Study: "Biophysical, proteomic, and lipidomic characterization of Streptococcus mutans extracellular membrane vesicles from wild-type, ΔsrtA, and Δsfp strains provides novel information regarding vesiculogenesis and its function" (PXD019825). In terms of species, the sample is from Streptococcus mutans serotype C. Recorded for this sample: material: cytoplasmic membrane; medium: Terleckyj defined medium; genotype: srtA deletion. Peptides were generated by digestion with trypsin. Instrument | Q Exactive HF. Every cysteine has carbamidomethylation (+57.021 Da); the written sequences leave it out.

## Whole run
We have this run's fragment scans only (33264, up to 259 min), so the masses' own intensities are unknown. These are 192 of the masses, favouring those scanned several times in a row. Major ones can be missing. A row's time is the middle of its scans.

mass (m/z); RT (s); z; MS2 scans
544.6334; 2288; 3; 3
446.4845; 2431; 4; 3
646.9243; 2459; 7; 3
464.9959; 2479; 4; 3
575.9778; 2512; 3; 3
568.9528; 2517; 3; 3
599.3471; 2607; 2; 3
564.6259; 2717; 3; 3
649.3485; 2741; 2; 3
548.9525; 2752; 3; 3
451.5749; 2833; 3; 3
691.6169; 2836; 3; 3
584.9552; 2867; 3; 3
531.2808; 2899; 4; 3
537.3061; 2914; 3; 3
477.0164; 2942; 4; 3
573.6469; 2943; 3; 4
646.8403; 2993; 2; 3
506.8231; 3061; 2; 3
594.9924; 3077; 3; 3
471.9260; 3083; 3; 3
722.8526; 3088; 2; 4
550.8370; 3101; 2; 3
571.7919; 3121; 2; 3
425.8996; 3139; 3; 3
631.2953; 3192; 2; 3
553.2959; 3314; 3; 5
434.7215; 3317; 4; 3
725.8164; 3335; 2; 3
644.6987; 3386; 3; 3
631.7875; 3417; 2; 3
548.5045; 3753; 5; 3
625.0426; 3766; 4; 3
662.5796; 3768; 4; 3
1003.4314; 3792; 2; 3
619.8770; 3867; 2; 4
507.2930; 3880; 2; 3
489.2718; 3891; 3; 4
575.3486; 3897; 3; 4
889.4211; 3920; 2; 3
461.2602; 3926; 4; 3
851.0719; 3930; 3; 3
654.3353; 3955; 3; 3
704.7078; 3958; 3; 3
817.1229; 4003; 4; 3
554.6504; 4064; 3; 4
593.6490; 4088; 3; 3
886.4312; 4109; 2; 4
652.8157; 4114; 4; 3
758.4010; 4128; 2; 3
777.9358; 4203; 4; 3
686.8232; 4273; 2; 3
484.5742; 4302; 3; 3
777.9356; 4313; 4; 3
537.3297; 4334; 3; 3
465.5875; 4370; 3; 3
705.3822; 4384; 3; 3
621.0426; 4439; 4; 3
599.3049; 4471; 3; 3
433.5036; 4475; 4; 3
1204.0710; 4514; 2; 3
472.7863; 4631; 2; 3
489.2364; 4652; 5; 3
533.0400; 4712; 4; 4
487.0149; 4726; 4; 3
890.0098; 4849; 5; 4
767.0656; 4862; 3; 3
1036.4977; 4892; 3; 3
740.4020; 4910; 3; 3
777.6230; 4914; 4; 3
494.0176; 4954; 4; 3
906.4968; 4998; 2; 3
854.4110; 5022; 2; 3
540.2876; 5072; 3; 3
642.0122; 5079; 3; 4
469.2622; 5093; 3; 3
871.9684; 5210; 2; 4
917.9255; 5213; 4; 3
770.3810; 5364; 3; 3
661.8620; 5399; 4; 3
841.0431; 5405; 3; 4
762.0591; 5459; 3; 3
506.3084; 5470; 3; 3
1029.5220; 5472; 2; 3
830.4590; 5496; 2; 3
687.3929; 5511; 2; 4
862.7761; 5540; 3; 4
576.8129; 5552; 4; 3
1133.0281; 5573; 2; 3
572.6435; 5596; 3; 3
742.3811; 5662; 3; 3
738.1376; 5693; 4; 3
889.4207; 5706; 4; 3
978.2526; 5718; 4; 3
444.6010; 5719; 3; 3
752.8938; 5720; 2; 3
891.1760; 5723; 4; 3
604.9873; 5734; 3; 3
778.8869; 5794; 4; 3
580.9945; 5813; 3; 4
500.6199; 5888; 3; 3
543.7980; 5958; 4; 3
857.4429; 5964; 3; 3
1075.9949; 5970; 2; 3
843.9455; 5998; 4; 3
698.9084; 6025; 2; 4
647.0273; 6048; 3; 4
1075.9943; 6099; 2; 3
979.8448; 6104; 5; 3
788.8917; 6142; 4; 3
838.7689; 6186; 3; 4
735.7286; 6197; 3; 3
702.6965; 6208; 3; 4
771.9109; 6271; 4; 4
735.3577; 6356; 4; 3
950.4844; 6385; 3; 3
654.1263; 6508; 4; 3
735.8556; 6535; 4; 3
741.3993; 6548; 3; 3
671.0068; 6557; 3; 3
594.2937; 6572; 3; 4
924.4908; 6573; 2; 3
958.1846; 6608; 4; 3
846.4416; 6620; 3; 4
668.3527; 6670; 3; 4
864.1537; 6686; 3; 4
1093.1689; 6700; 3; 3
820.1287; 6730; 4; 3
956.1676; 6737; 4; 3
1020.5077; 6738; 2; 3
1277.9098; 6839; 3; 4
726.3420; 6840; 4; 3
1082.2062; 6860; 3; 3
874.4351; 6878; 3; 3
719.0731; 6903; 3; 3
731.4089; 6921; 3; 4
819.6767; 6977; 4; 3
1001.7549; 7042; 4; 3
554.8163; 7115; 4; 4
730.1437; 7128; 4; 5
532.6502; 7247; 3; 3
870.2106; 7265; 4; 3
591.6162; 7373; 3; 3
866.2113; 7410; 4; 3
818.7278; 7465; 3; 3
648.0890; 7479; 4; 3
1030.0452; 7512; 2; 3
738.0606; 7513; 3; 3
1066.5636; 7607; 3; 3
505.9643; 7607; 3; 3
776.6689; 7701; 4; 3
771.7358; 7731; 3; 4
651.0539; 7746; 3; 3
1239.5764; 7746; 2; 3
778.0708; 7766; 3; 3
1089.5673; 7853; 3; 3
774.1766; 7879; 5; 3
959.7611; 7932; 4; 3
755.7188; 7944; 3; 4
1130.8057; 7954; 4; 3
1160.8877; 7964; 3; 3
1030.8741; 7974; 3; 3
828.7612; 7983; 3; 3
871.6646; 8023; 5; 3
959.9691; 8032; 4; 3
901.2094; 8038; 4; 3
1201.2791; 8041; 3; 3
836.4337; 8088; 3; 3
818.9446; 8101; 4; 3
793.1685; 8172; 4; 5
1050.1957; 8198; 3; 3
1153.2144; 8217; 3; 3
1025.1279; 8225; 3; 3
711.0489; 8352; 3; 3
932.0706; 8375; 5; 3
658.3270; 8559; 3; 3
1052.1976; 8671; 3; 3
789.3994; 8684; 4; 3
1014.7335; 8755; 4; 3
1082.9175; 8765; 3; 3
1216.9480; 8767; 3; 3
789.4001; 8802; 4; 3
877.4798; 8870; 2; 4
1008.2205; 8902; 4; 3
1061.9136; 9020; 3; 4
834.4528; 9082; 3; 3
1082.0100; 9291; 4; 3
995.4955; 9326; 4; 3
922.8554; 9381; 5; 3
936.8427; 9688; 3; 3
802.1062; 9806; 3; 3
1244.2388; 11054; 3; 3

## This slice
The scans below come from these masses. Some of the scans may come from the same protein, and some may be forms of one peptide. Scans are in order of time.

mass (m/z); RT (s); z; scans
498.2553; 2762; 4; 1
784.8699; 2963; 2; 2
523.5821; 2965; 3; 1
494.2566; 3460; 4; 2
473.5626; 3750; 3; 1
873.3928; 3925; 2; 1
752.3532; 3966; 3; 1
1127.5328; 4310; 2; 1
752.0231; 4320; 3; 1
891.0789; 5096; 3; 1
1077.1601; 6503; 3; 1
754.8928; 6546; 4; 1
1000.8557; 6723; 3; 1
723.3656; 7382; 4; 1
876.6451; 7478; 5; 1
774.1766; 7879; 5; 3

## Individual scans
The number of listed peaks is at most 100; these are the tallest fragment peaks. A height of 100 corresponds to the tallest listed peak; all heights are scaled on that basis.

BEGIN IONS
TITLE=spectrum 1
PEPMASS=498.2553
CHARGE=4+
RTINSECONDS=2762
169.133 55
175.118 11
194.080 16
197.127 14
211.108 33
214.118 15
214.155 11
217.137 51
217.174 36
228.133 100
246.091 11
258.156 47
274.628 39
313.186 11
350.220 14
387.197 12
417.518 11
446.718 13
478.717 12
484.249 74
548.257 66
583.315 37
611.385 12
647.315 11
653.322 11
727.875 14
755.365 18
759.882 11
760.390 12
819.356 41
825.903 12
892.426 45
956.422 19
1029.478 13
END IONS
Labelled peaks: {"175.118": "y1", "548.257": "y4", "274.628": "y4++", "647.315": "y5", "819.356": "y7", "956.422": "y8", "478.717": "y8++", "653.322": "y11++", "759.882": "y14++", "228.133": "b2", "258.156": "y2-CH4SO", "387.197": "y3-CH4SO", "484.249": "y4-CH4SO", "583.315": "y5-CH4SO", "755.365": "y7-CH4SO", "892.426": "y8-CH4SO", "446.718": "y8-CH4SO++", "1029.478": "y9-CH4SO", "727.875": "y14-CH4SO++", "211.108": "b2-NH3", "214.118": "int GGV", "246.091": "int MGG", "313.186": "int GGVV", "350.220": "int VLH", "760.390": "y14++ iso1"}
Candidate sequences:
1) VQIMGGVVLHHGDVPEM[+15.9949]R | 90%
Protein: Protein translocase subunit SecA (secA, Q8DSF0)

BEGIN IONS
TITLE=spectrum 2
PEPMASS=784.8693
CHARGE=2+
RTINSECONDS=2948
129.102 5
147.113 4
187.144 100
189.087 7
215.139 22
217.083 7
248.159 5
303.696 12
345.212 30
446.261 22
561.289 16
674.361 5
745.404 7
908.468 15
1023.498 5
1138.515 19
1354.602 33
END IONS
Labelled peaks: {"147.113": "y1", "248.159": "y2", "345.212": "y3", "446.261": "y4", "561.289": "y5", "674.361": "y6", "745.404": "y7", "908.468": "y8", "1023.498": "y9", "1138.515": "y10", "1354.602": "y12", "215.139": "b2", "129.102": "y1-H2O", "187.144": "a2", "189.087": "int SE-CO", "217.083": "int SE"}
Candidate sequences:
1) TLSEDDYAIDTPTK | 99%
Protein: Protein translocase subunit SecA (secA, Q8DSF0)

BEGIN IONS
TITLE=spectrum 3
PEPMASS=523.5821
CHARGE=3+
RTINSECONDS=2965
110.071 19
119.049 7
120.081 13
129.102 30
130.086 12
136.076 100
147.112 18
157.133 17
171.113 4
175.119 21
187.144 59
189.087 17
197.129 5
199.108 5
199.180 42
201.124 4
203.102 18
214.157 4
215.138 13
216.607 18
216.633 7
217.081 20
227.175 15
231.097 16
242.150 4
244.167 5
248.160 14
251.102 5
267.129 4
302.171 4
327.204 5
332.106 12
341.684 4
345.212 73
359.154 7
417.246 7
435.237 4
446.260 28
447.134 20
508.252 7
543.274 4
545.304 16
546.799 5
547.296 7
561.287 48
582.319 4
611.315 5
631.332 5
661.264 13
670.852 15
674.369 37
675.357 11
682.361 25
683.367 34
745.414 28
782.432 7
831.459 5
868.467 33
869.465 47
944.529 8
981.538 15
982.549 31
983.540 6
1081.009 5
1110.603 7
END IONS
Same neutral mass as scan 2, at another charge and at about the same time. Shared peaks include that scan's b2, y1, y2, y3, y4, y5, y6 and y7.
Labelled peaks: {"147.112": "y1", "248.160": "y2", "345.212": "y3", "446.260": "y4", "561.287": "y5", "674.369": "y6", "745.414": "y7", "215.138": "b2", "302.171": "b3", "661.264": "b6", "129.102": "y1-H2O", "130.086": "y1-NH3", "327.204": "y3-H2O", "543.274": "y5-H2O", "197.129": "b2-H2O", "187.144": "a2", "171.113": "int TP-CO", "189.087": "int SE-CO", "199.108": "int TP", "201.124": "int LS", "217.081": "int SE", "332.106": "int SED", "447.134": "int SEDD", "136.076": "Y immonium"}
Candidate sequences:
1) TLSEDDYAIDTPTK | 99%
Protein: Protein translocase subunit SecA (secA, Q8DSF0)
Probable second peptide in the scan: ILTEQLSVHQIER/3 at m/z 522.63, with y1 175.119, b2 227.175, y3 417.246, y4 545.304, y5 682.361, y7 868.467, y8 981.538

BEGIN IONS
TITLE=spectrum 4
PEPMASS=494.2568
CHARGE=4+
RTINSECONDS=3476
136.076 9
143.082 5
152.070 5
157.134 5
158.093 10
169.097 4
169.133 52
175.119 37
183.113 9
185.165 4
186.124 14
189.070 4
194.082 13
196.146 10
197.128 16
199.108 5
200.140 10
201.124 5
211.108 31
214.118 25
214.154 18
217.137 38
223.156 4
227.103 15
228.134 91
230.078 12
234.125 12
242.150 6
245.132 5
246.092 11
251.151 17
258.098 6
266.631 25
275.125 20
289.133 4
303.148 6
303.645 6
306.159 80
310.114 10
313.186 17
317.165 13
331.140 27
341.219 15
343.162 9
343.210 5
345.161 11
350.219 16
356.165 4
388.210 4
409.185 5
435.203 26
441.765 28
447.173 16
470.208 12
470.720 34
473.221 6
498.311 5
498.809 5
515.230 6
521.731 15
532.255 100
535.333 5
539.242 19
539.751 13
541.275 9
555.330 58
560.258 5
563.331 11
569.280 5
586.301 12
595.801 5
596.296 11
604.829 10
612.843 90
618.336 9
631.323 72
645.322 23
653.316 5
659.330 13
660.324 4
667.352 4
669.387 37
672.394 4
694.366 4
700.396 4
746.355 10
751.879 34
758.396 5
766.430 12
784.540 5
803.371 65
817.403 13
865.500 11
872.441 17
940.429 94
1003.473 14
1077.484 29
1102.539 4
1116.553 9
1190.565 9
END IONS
Relative to scan 1, this peptide measures about 15.99 Da lighter. Shared peaks include scan 1's b2 and y1. Shifted by that mass, divided by the ion's charge: scan 1's y4 to 532.255, y4++ to 266.631, y5 to 631.323, y7 to 803.371, y8 to 940.429.
Labelled peaks: {"175.119": "y1", "306.159": "y2", "435.203": "y3", "532.255": "y4", "266.631": "y4++", "631.323": "y5", "746.355": "y6", "803.371": "y7", "940.429": "y8", "470.720": "y8++", "1077.484": "y9", "539.242": "y9++", "1190.565": "y10", "645.322": "y11++", "751.879": "y14++", "817.403": "y15++", "228.134": "b2", "341.219": "b3", "586.301": "b6", "158.093": "y1-NH3", "289.133": "y2-NH3", "515.230": "y4-NH3", "211.108": "b2-NH3", "569.280": "b6-NH3", "667.352": "b7-H2O", "766.430": "b8-H2O", "200.140": "a2", "169.133": "int VP-CO", "189.070": "int MG", "197.128": "int VP", "199.108": "int PE-CO", "214.118": "int GGV", "214.154": "int QI-CO", "217.137": "int IM-CO", "223.156": "int LH-CO", "227.103": "int PE", "242.150": "int QI", "245.132": "int IM", "246.092": "int MGG", "251.151": "int LH", "275.125": "int HH", "310.114": "int HGD", "313.186": "int GGVV", "345.161": "int MGGV", "350.219": "int VLH", "388.210": "int LHH", "409.185": "int HGDV", "447.173": "int HHGD"}
Candidate sequences:
1) VQIMGGVVLHHGDVPEMR | 99%
Protein: Protein translocase subunit SecA (secA, Q8DSF0)

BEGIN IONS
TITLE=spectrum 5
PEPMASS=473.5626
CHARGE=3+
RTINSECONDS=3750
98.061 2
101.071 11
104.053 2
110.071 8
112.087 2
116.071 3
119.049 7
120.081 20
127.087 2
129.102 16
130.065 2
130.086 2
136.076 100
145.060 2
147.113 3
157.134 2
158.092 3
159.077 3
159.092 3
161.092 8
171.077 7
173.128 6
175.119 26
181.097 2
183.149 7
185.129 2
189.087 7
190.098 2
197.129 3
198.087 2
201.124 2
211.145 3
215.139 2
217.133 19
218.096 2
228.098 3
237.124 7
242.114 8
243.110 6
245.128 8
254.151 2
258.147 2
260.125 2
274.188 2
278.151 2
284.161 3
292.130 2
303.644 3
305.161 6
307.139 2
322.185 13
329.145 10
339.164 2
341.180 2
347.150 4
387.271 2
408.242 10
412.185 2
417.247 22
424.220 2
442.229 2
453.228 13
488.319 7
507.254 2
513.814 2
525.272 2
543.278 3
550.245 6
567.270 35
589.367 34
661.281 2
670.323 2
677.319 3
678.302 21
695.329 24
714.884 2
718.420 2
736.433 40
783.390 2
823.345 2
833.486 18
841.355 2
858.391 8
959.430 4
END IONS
Labelled peaks: {"175.119": "y1", "322.185": "y2", "453.228": "y3", "567.270": "y4", "695.329": "y5", "858.391": "y6", "959.430": "y7", "189.087": "b2", "260.125": "b3", "347.150": "b4", "158.092": "y1-NH3", "305.161": "y2-NH3", "550.245": "y4-NH3", "678.302": "y5-NH3", "841.355": "y6-NH3", "171.077": "b2-H2O", "242.114": "b3-H2O", "329.145": "b4-H2O", "442.229": "b5-H2O", "543.278": "b6-H2O", "161.092": "a2", "159.077": "int SA", "173.128": "int SI-CO", "197.129": "int IT-H2O", "201.124": "int SI", "215.139": "int IT", "243.110": "int QN", "292.130": "int YQ", "101.071": "Q immonium", "104.053": "M immonium", "112.087": "R-NH3 immonium", "120.081": "F immonium", "136.076": "Y immonium"}
Candidate sequences:
1) TSASITYQNMFR | 99%
Protein: Protein translocase subunit SecA (secA, Q8DSF0)
Probable second peptide in the scan: IPFTTLVR/2 at m/z 473.79, with b2 211.145, y2 274.188, y3 387.271, y4 488.319, y5 589.367, y6 736.433, y7 833.486

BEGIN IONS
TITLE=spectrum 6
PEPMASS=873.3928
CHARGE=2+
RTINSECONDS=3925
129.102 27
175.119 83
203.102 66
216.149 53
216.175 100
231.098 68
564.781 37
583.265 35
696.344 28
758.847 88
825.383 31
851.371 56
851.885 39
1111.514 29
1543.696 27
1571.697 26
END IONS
Labelled peaks: {"175.119": "y1", "583.265": "y4", "696.344": "y5", "825.383": "y6", "564.781": "y8++", "231.098": "b2", "1571.697": "b12", "1111.514": "y8-NH3", "203.102": "a2"}
Candidate sequences:
1) TEEEEFREIYNMR | 99%
Protein: Protein translocase subunit SecA (secA, Q8DSF0)

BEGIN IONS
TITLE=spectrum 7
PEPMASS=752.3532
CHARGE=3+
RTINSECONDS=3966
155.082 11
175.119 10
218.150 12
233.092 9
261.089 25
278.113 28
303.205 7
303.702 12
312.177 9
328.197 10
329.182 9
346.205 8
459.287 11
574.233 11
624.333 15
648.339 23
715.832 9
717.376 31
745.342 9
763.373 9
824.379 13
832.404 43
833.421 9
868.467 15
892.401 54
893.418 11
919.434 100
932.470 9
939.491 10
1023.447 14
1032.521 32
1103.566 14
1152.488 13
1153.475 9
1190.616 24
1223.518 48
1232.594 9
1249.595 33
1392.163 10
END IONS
Labelled peaks: {"218.150": "y2", "346.205": "y3", "459.287": "y4", "717.376": "y6", "832.404": "y7", "919.434": "y8", "1032.521": "y9", "1103.566": "y10", "1232.594": "y11", "648.339": "b6", "763.373": "b7", "892.401": "b8", "1023.447": "b9", "1152.488": "b10", "1223.518": "b11", "328.197": "y3-H2O", "329.182": "y3-NH3", "745.342": "b7-H2O", "261.089": "int EM"}
Candidate sequences:
1) KVEGYAN[+0.9840]EMEALSDEELQAK | 98%
Protein: Protein translocase subunit SecA (secA, Q8DSF0)

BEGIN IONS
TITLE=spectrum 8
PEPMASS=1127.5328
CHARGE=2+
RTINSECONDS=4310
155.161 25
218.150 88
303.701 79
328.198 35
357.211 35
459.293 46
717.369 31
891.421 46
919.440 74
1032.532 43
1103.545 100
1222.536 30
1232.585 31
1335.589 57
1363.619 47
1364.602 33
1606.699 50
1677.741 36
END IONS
Against scan 7, the neutral mass is about 0.99 Da lighter. The peaks in common include that scan's y2, y4, y6, y8, y9, y10 and y11. Shifted by that mass: that scan's b8 to 891.421, b11 to 1222.536.
Labelled peaks: {"218.150": "y2", "459.293": "y4", "717.369": "y6", "919.440": "y8", "1032.532": "y9", "1103.545": "y10", "1232.585": "y11", "1363.619": "y12", "1606.699": "y14", "1677.741": "y15", "357.211": "b3", "891.421": "b8", "1222.536": "b11", "328.198": "y3-H2O"}
Candidate sequences:
1) KVEGYANEMEALSDEELQAK | 99%
Protein: Protein translocase subunit SecA (secA, Q8DSF0)

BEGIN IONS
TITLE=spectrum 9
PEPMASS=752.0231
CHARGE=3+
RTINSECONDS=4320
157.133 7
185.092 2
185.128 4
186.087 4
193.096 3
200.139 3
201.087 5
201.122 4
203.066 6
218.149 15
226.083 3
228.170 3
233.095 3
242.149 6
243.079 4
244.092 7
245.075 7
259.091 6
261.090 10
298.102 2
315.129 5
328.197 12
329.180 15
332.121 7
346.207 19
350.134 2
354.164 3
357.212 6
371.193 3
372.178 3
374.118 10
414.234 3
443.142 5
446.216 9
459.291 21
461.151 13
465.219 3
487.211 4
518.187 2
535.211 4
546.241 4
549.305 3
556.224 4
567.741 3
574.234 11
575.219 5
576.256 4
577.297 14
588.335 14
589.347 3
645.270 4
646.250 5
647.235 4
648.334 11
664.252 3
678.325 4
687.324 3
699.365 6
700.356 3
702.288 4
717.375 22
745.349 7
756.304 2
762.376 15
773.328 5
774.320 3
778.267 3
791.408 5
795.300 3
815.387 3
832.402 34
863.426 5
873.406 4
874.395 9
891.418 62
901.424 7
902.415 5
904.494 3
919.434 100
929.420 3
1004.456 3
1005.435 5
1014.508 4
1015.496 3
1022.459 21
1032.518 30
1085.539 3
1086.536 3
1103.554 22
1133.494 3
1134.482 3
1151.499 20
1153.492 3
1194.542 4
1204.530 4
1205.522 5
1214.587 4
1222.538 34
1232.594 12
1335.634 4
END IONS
Same neutral mass as scan 8, in a different charge state and at about the same time. Recurring here: that scan's b11, y2, y4, y6, y8, y9, y10 and y11.
Labelled peaks: {"218.149": "y2", "346.207": "y3", "459.291": "y4", "588.335": "y5", "717.375": "y6", "832.402": "y7", "919.434": "y8", "1032.518": "y9", "1103.554": "y10", "1232.594": "y11", "228.170": "b2", "357.212": "b3", "414.234": "b4", "577.297": "b5", "648.334": "b6", "762.376": "b7", "891.418": "b8", "446.216": "b8++", "1022.459": "b9", "1151.499": "b10", "576.256": "b10++", "1222.538": "b11", "200.139": "y2-H2O", "201.122": "y2-NH3", "328.197": "y3-H2O", "329.180": "y3-NH3", "699.365": "y6-H2O", "700.356": "y6-NH3", "901.424": "y8-H2O", "902.415": "y8-NH3", "1014.508": "y9-H2O", "1015.496": "y9-NH3", "1085.539": "y10-H2O", "1086.536": "y10-NH3", "1214.587": "y11-H2O", "745.349": "b7-NH3", "873.406": "b8-H2O", "874.395": "b8-NH3", "1004.456": "b9-H2O", "1005.435": "b9-NH3", "1133.494": "b10-H2O", "1134.482": "b10-NH3", "567.741": "b10-NH3++", "1204.530": "b11-H2O", "549.305": "a5", "863.426": "a8", "1194.542": "a11", "157.133": "int AL-CO", "185.128": "int AL", "186.087": "int AN", "201.087": "int EA", "203.066": "int SD", "226.083": "int NE-H2O", "233.095": "int EM-CO", "242.149": "int LQ", "243.079": "int EM-H2O", "244.092": "int NE", "245.075": "int DE", "259.091": "int EE", "261.090": "int EM", "315.129": "int ANE", "332.121": "int EGY-H2O", "350.134": "int EGY", "354.164": "int EEL-H2O", "371.193": "int ELQ", "372.178": "int EEL", "374.118": "int DEE", "461.151": "int SDEE"}
Candidate sequences:
1) KVEGYANEMEALSDEELQAK | 99%
Protein: Protein translocase subunit SecA (secA, Q8DSF0)

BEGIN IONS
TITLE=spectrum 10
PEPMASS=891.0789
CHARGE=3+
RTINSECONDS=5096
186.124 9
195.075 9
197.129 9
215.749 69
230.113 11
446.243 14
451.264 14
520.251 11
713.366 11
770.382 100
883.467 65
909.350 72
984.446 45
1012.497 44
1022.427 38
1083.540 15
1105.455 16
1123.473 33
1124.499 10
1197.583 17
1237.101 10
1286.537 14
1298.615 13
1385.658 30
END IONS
Labelled peaks: {"451.264": "y3", "713.366": "y5", "770.382": "y6", "883.467": "y7", "1012.497": "y8", "1083.540": "y9", "1197.583": "y10", "1298.615": "y11", "1385.658": "y12", "520.251": "b4", "909.350": "b7", "1022.427": "b8", "1123.473": "b9", "1286.537": "b10", "1105.455": "b9-H2O"}
Candidate sequences:
1) REAYNCDITYSTNAEIGFDYLR | 99%
Protein: Protein translocase subunit SecA (secA, Q8DSF0)

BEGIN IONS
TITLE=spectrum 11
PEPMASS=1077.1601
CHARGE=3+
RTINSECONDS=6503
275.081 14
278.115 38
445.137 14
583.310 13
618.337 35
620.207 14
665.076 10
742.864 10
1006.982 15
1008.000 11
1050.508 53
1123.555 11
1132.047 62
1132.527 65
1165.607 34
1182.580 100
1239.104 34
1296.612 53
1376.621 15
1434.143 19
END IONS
Labelled peaks: {"618.337": "y5", "1165.607": "y9", "583.310": "y9++", "742.864": "y12++", "1006.982": "y17++", "1050.508": "y18++", "1132.047": "y19++", "1182.580": "y20++", "1239.104": "y21++", "1296.612": "y22++", "1376.621": "y23++", "620.207": "b5-H2O", "275.081": "int NC", "278.115": "int YN"}
Candidate sequences:
1) EAYNCDITYSTNAEIGFDYLRDNMVVR | 90%
Protein: Protein translocase subunit SecA (secA, Q8DSF0)

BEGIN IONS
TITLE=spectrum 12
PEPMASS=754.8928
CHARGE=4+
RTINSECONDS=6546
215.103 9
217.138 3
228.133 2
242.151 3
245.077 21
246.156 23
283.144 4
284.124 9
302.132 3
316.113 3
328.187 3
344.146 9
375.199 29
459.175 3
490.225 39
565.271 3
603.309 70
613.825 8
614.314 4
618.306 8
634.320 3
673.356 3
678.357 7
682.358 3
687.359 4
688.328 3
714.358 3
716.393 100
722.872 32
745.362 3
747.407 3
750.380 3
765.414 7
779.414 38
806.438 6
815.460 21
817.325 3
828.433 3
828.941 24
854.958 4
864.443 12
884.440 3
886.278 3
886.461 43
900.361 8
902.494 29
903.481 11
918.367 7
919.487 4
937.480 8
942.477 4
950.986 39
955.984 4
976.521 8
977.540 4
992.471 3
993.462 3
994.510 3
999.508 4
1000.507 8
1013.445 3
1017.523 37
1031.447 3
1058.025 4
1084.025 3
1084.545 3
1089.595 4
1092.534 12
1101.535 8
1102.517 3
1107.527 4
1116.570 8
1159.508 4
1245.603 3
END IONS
Labelled peaks: {"246.156": "y2", "375.199": "y3", "490.225": "y4", "603.309": "y5", "716.393": "y6", "815.460": "y7", "902.494": "y8", "1017.523": "y9", "999.508": "b8", "613.825": "b10++", "687.359": "b11++", "722.872": "b12++", "779.414": "b13++", "828.941": "b14++", "886.461": "b15++", "950.986": "b16++", "634.320": "b16+++", "1000.507": "b17++", "1058.025": "b18++", "1101.535": "b19++", "614.314": "y11-H2O++", "884.440": "b7-H2O", "678.357": "b11-H2O++", "714.358": "b12-NH3++", "942.477": "b16-NH3++", "1092.534": "b19-H2O++", "750.380": "p-H2O++++", "215.103": "int VD", "228.133": "int VQ", "245.077": "int DE", "316.113": "int DEA", "328.187": "int LVD", "344.146": "int VDE", "459.175": "int DEVD"}
Candidate sequences:
1) KENM[+15.9949]VQRPLNFALVDEVDSVLIDEAR | 99%
Protein: Protein translocase subunit SecA (secA, Q8DSF0)

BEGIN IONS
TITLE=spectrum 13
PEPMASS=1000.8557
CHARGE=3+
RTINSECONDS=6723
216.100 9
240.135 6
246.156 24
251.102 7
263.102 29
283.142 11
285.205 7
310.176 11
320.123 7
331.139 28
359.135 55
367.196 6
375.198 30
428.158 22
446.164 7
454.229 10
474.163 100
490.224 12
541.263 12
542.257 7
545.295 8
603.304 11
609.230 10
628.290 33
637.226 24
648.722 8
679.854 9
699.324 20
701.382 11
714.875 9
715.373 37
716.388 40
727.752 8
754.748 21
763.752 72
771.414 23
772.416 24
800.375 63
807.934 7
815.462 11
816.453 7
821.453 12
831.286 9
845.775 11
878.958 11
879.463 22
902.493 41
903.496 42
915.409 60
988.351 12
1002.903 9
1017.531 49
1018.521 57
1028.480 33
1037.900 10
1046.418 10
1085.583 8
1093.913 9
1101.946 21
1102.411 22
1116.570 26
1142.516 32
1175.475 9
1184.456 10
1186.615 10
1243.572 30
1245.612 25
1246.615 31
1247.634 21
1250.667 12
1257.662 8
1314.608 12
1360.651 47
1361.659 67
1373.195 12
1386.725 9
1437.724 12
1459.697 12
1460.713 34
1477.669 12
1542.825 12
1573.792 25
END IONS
Relative to scan 12, this peptide measures about 16.00 Da lighter. Recurring here: scan 12's y2, y3, y4, y5, y6, y7, y8 and y9. Shifted by that mass, divided by the ion's charge: scan 12's b12++ to 714.875, b13++ to 771.414.
Labelled peaks: {"246.156": "y2", "375.198": "y3", "490.224": "y4", "603.304": "y5", "716.388": "y6", "815.462": "y7", "902.493": "y8", "1017.531": "y9", "1116.570": "y10", "1245.612": "y11", "1360.651": "y12", "714.875": "b12++", "771.414": "b13++", "240.135": "b2-H2O", "1247.634": "b22-NH3++", "903.496": "y8 iso1", "1246.615": "y11 iso1", "1361.659": "y12 iso1"}
Candidate sequences:
1) KENMVQRPLNFALVDEVDSVLIDEAR | 99%
Protein: Protein translocase subunit SecA (secA, Q8DSF0)

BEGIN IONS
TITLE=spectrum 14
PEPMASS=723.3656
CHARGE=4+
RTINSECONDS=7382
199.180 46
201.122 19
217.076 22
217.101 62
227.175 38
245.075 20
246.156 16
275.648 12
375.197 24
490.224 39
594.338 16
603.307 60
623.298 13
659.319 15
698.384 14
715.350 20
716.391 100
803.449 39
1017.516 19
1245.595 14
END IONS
Labelled peaks: {"246.156": "y2", "375.197": "y3", "490.224": "y4", "603.307": "y5", "716.391": "y6", "1017.516": "y9", "1245.595": "b10", "623.298": "b10++", "698.384": "y6-H2O", "199.180": "int LI-CO", "227.175": "int LI", "245.075": "int DE"}
Candidate sequences:
1) ENM[+15.9949]VQRPLNFALVDEVDSVLIDEAR isolated at M+2 | 50%
2) EN[+0.9840]M[+15.9949]VQRPLNFALVDEVDSVLIDEAR isolated at M+1 | 35%
3) ENM[+15.9949]VQRPLN[+0.9840]FALVDEVDSVLIDEAR isolated at M+1 | 5%
Protein: Protein translocase subunit SecA (secA, Q8DSF0)

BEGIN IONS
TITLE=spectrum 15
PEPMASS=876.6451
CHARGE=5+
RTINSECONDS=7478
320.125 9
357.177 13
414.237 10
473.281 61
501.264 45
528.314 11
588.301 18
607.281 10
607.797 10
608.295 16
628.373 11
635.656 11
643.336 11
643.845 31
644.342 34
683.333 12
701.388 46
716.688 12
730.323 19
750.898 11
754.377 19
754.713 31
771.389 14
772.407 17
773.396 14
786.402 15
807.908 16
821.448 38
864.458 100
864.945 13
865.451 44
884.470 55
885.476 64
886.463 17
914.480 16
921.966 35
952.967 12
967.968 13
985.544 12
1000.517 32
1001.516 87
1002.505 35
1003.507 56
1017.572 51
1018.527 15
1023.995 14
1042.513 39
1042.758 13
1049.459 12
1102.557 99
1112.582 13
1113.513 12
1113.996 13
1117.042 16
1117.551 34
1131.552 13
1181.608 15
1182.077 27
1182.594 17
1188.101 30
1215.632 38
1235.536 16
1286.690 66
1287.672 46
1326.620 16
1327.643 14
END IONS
Labelled peaks: {"473.281": "y4", "588.301": "y5", "701.388": "y6", "864.458": "y7", "1001.516": "y8", "501.264": "y8++", "1102.557": "y9", "1215.632": "y10", "1286.690": "y11", "643.845": "y11++", "807.908": "y14++", "921.966": "y16++", "1003.507": "y17++", "1181.608": "y20++", "628.373": "b6", "772.407": "b8", "1000.517": "b10", "952.967": "b17++", "635.656": "b17+++", "754.377": "b20+++", "1326.620": "b23++", "357.177": "int LEN", "644.342": "y11++ iso1", "754.713": "b20+++ iso1"}
Candidate sequences:
1) TIGLKDSGIDKAEEYFHLENLYDIDNVALTHYIDNALR | 90%
Protein: Protein translocase subunit SecA (secA, Q8DSF0)

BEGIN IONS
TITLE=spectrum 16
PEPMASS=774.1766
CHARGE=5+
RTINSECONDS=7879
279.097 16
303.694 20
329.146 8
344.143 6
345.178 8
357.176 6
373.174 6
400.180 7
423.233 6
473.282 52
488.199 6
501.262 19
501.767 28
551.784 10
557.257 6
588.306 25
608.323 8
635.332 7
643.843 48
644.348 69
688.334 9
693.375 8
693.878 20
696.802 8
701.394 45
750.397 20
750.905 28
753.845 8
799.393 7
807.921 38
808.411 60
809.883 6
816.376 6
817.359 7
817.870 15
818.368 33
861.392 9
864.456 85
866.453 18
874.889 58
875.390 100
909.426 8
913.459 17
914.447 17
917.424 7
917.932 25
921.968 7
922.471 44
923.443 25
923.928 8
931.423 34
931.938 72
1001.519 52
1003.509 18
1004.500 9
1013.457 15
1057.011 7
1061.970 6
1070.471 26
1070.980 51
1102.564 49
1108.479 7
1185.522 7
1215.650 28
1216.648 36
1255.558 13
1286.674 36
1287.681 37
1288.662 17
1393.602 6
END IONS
Compared with scan 15, this peptide measures about 512.34 Da lighter. The peaks in common include scan 15's y8++, y9, y10, y11, y11++, y14++, y16++ and y17++. Shifted by that mass, divided by the ion's charge: that scan's b17++ to 696.802 (b12++ here), b23++ to 1070.471 (b18++ here).
Labelled peaks: {"473.282": "y4", "588.306": "y5", "701.394": "y6", "864.456": "y7", "1001.519": "y8", "501.262": "y8++", "1102.564": "y9", "551.784": "y9++", "1215.650": "y10", "608.323": "y10++", "1286.674": "y11", "643.843": "y11++", "693.375": "y12++", "750.397": "y13++", "807.921": "y14++", "921.968": "y16++", "1003.509": "y17++", "373.174": "b4", "488.199": "b5", "816.376": "b8", "1108.479": "b10", "1255.558": "b11", "696.802": "b12++", "817.870": "b14++", "874.889": "b15++", "931.423": "b16++", "1070.471": "b18++", "635.332": "y11-NH3++", "799.393": "y14-NH3++", "913.459": "y16-NH3++", "400.180": "b8-NH3++", "1061.970": "b18-NH3++", "345.178": "a4", "279.097": "int YD", "329.146": "int DNV", "344.143": "int DID", "357.176": "int LEN", "423.233": "int ALTH", "644.348": "y11++ iso1", "750.905": "y13++ iso1", "875.390": "b15++ iso1", "1070.980": "b18++ iso1", "1216.648": "y10 iso1", "1287.681": "y11 iso1"}
Candidate sequences:
1) DSGIDKAEEYFHLENLYDIDNVALTHYIDNALR | 99%
Protein: Protein translocase subunit SecA (secA, Q8DSF0)

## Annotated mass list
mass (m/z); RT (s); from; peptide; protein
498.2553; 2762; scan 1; VQIMGGVVLHHGDVPEM[+15.9949]R; secA
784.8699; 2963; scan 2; TLSEDDYAIDTPTK; secA
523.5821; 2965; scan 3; TLSEDDYAIDTPTK; secA
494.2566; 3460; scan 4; VQIMGGVVLHHGDVPEMR; secA
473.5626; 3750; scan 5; TSASITYQNMFR; secA
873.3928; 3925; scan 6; TEEEEFREIYNMR; secA
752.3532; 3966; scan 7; KVEGYAN[+0.9840]EMEALSDEELQAK; secA
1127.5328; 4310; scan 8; KVEGYANEMEALSDEELQAK; secA
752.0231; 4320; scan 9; KVEGYANEMEALSDEELQAK; secA
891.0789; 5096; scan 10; REAYNCDITYSTNAEIGFDYLR; secA
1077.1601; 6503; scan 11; EAYNCDITYSTNAEIGFDYLRDNMVVR; secA
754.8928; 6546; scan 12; KENM[+15.9949]VQRPLNFALVDEVDSVLIDEAR; secA
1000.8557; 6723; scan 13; KENMVQRPLNFALVDEVDSVLIDEAR; secA
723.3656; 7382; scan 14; ENM[+15.9949]VQRPLNFALVDEVDSVLIDEAR isolated at M+2 (uncertain); secA
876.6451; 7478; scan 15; TIGLKDSGIDKAEEYFHLENLYDIDNVALTHYIDNALR; secA
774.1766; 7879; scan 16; DSGIDKAEEYFHLENLYDIDNVALTHYIDNALR; secA

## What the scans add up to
- Scans 1, 2, 3, 4, 5, 6, 7, 8, 9, 10, 11, 12, 13, 14, 15 and 16: 11 peptides of Protein translocase subunit SecA (secA, Q8DSF0). These scans cover residues 25-44, 84-101, 165-218, 244-295, 352-363 and 377-389 of its 839 residues.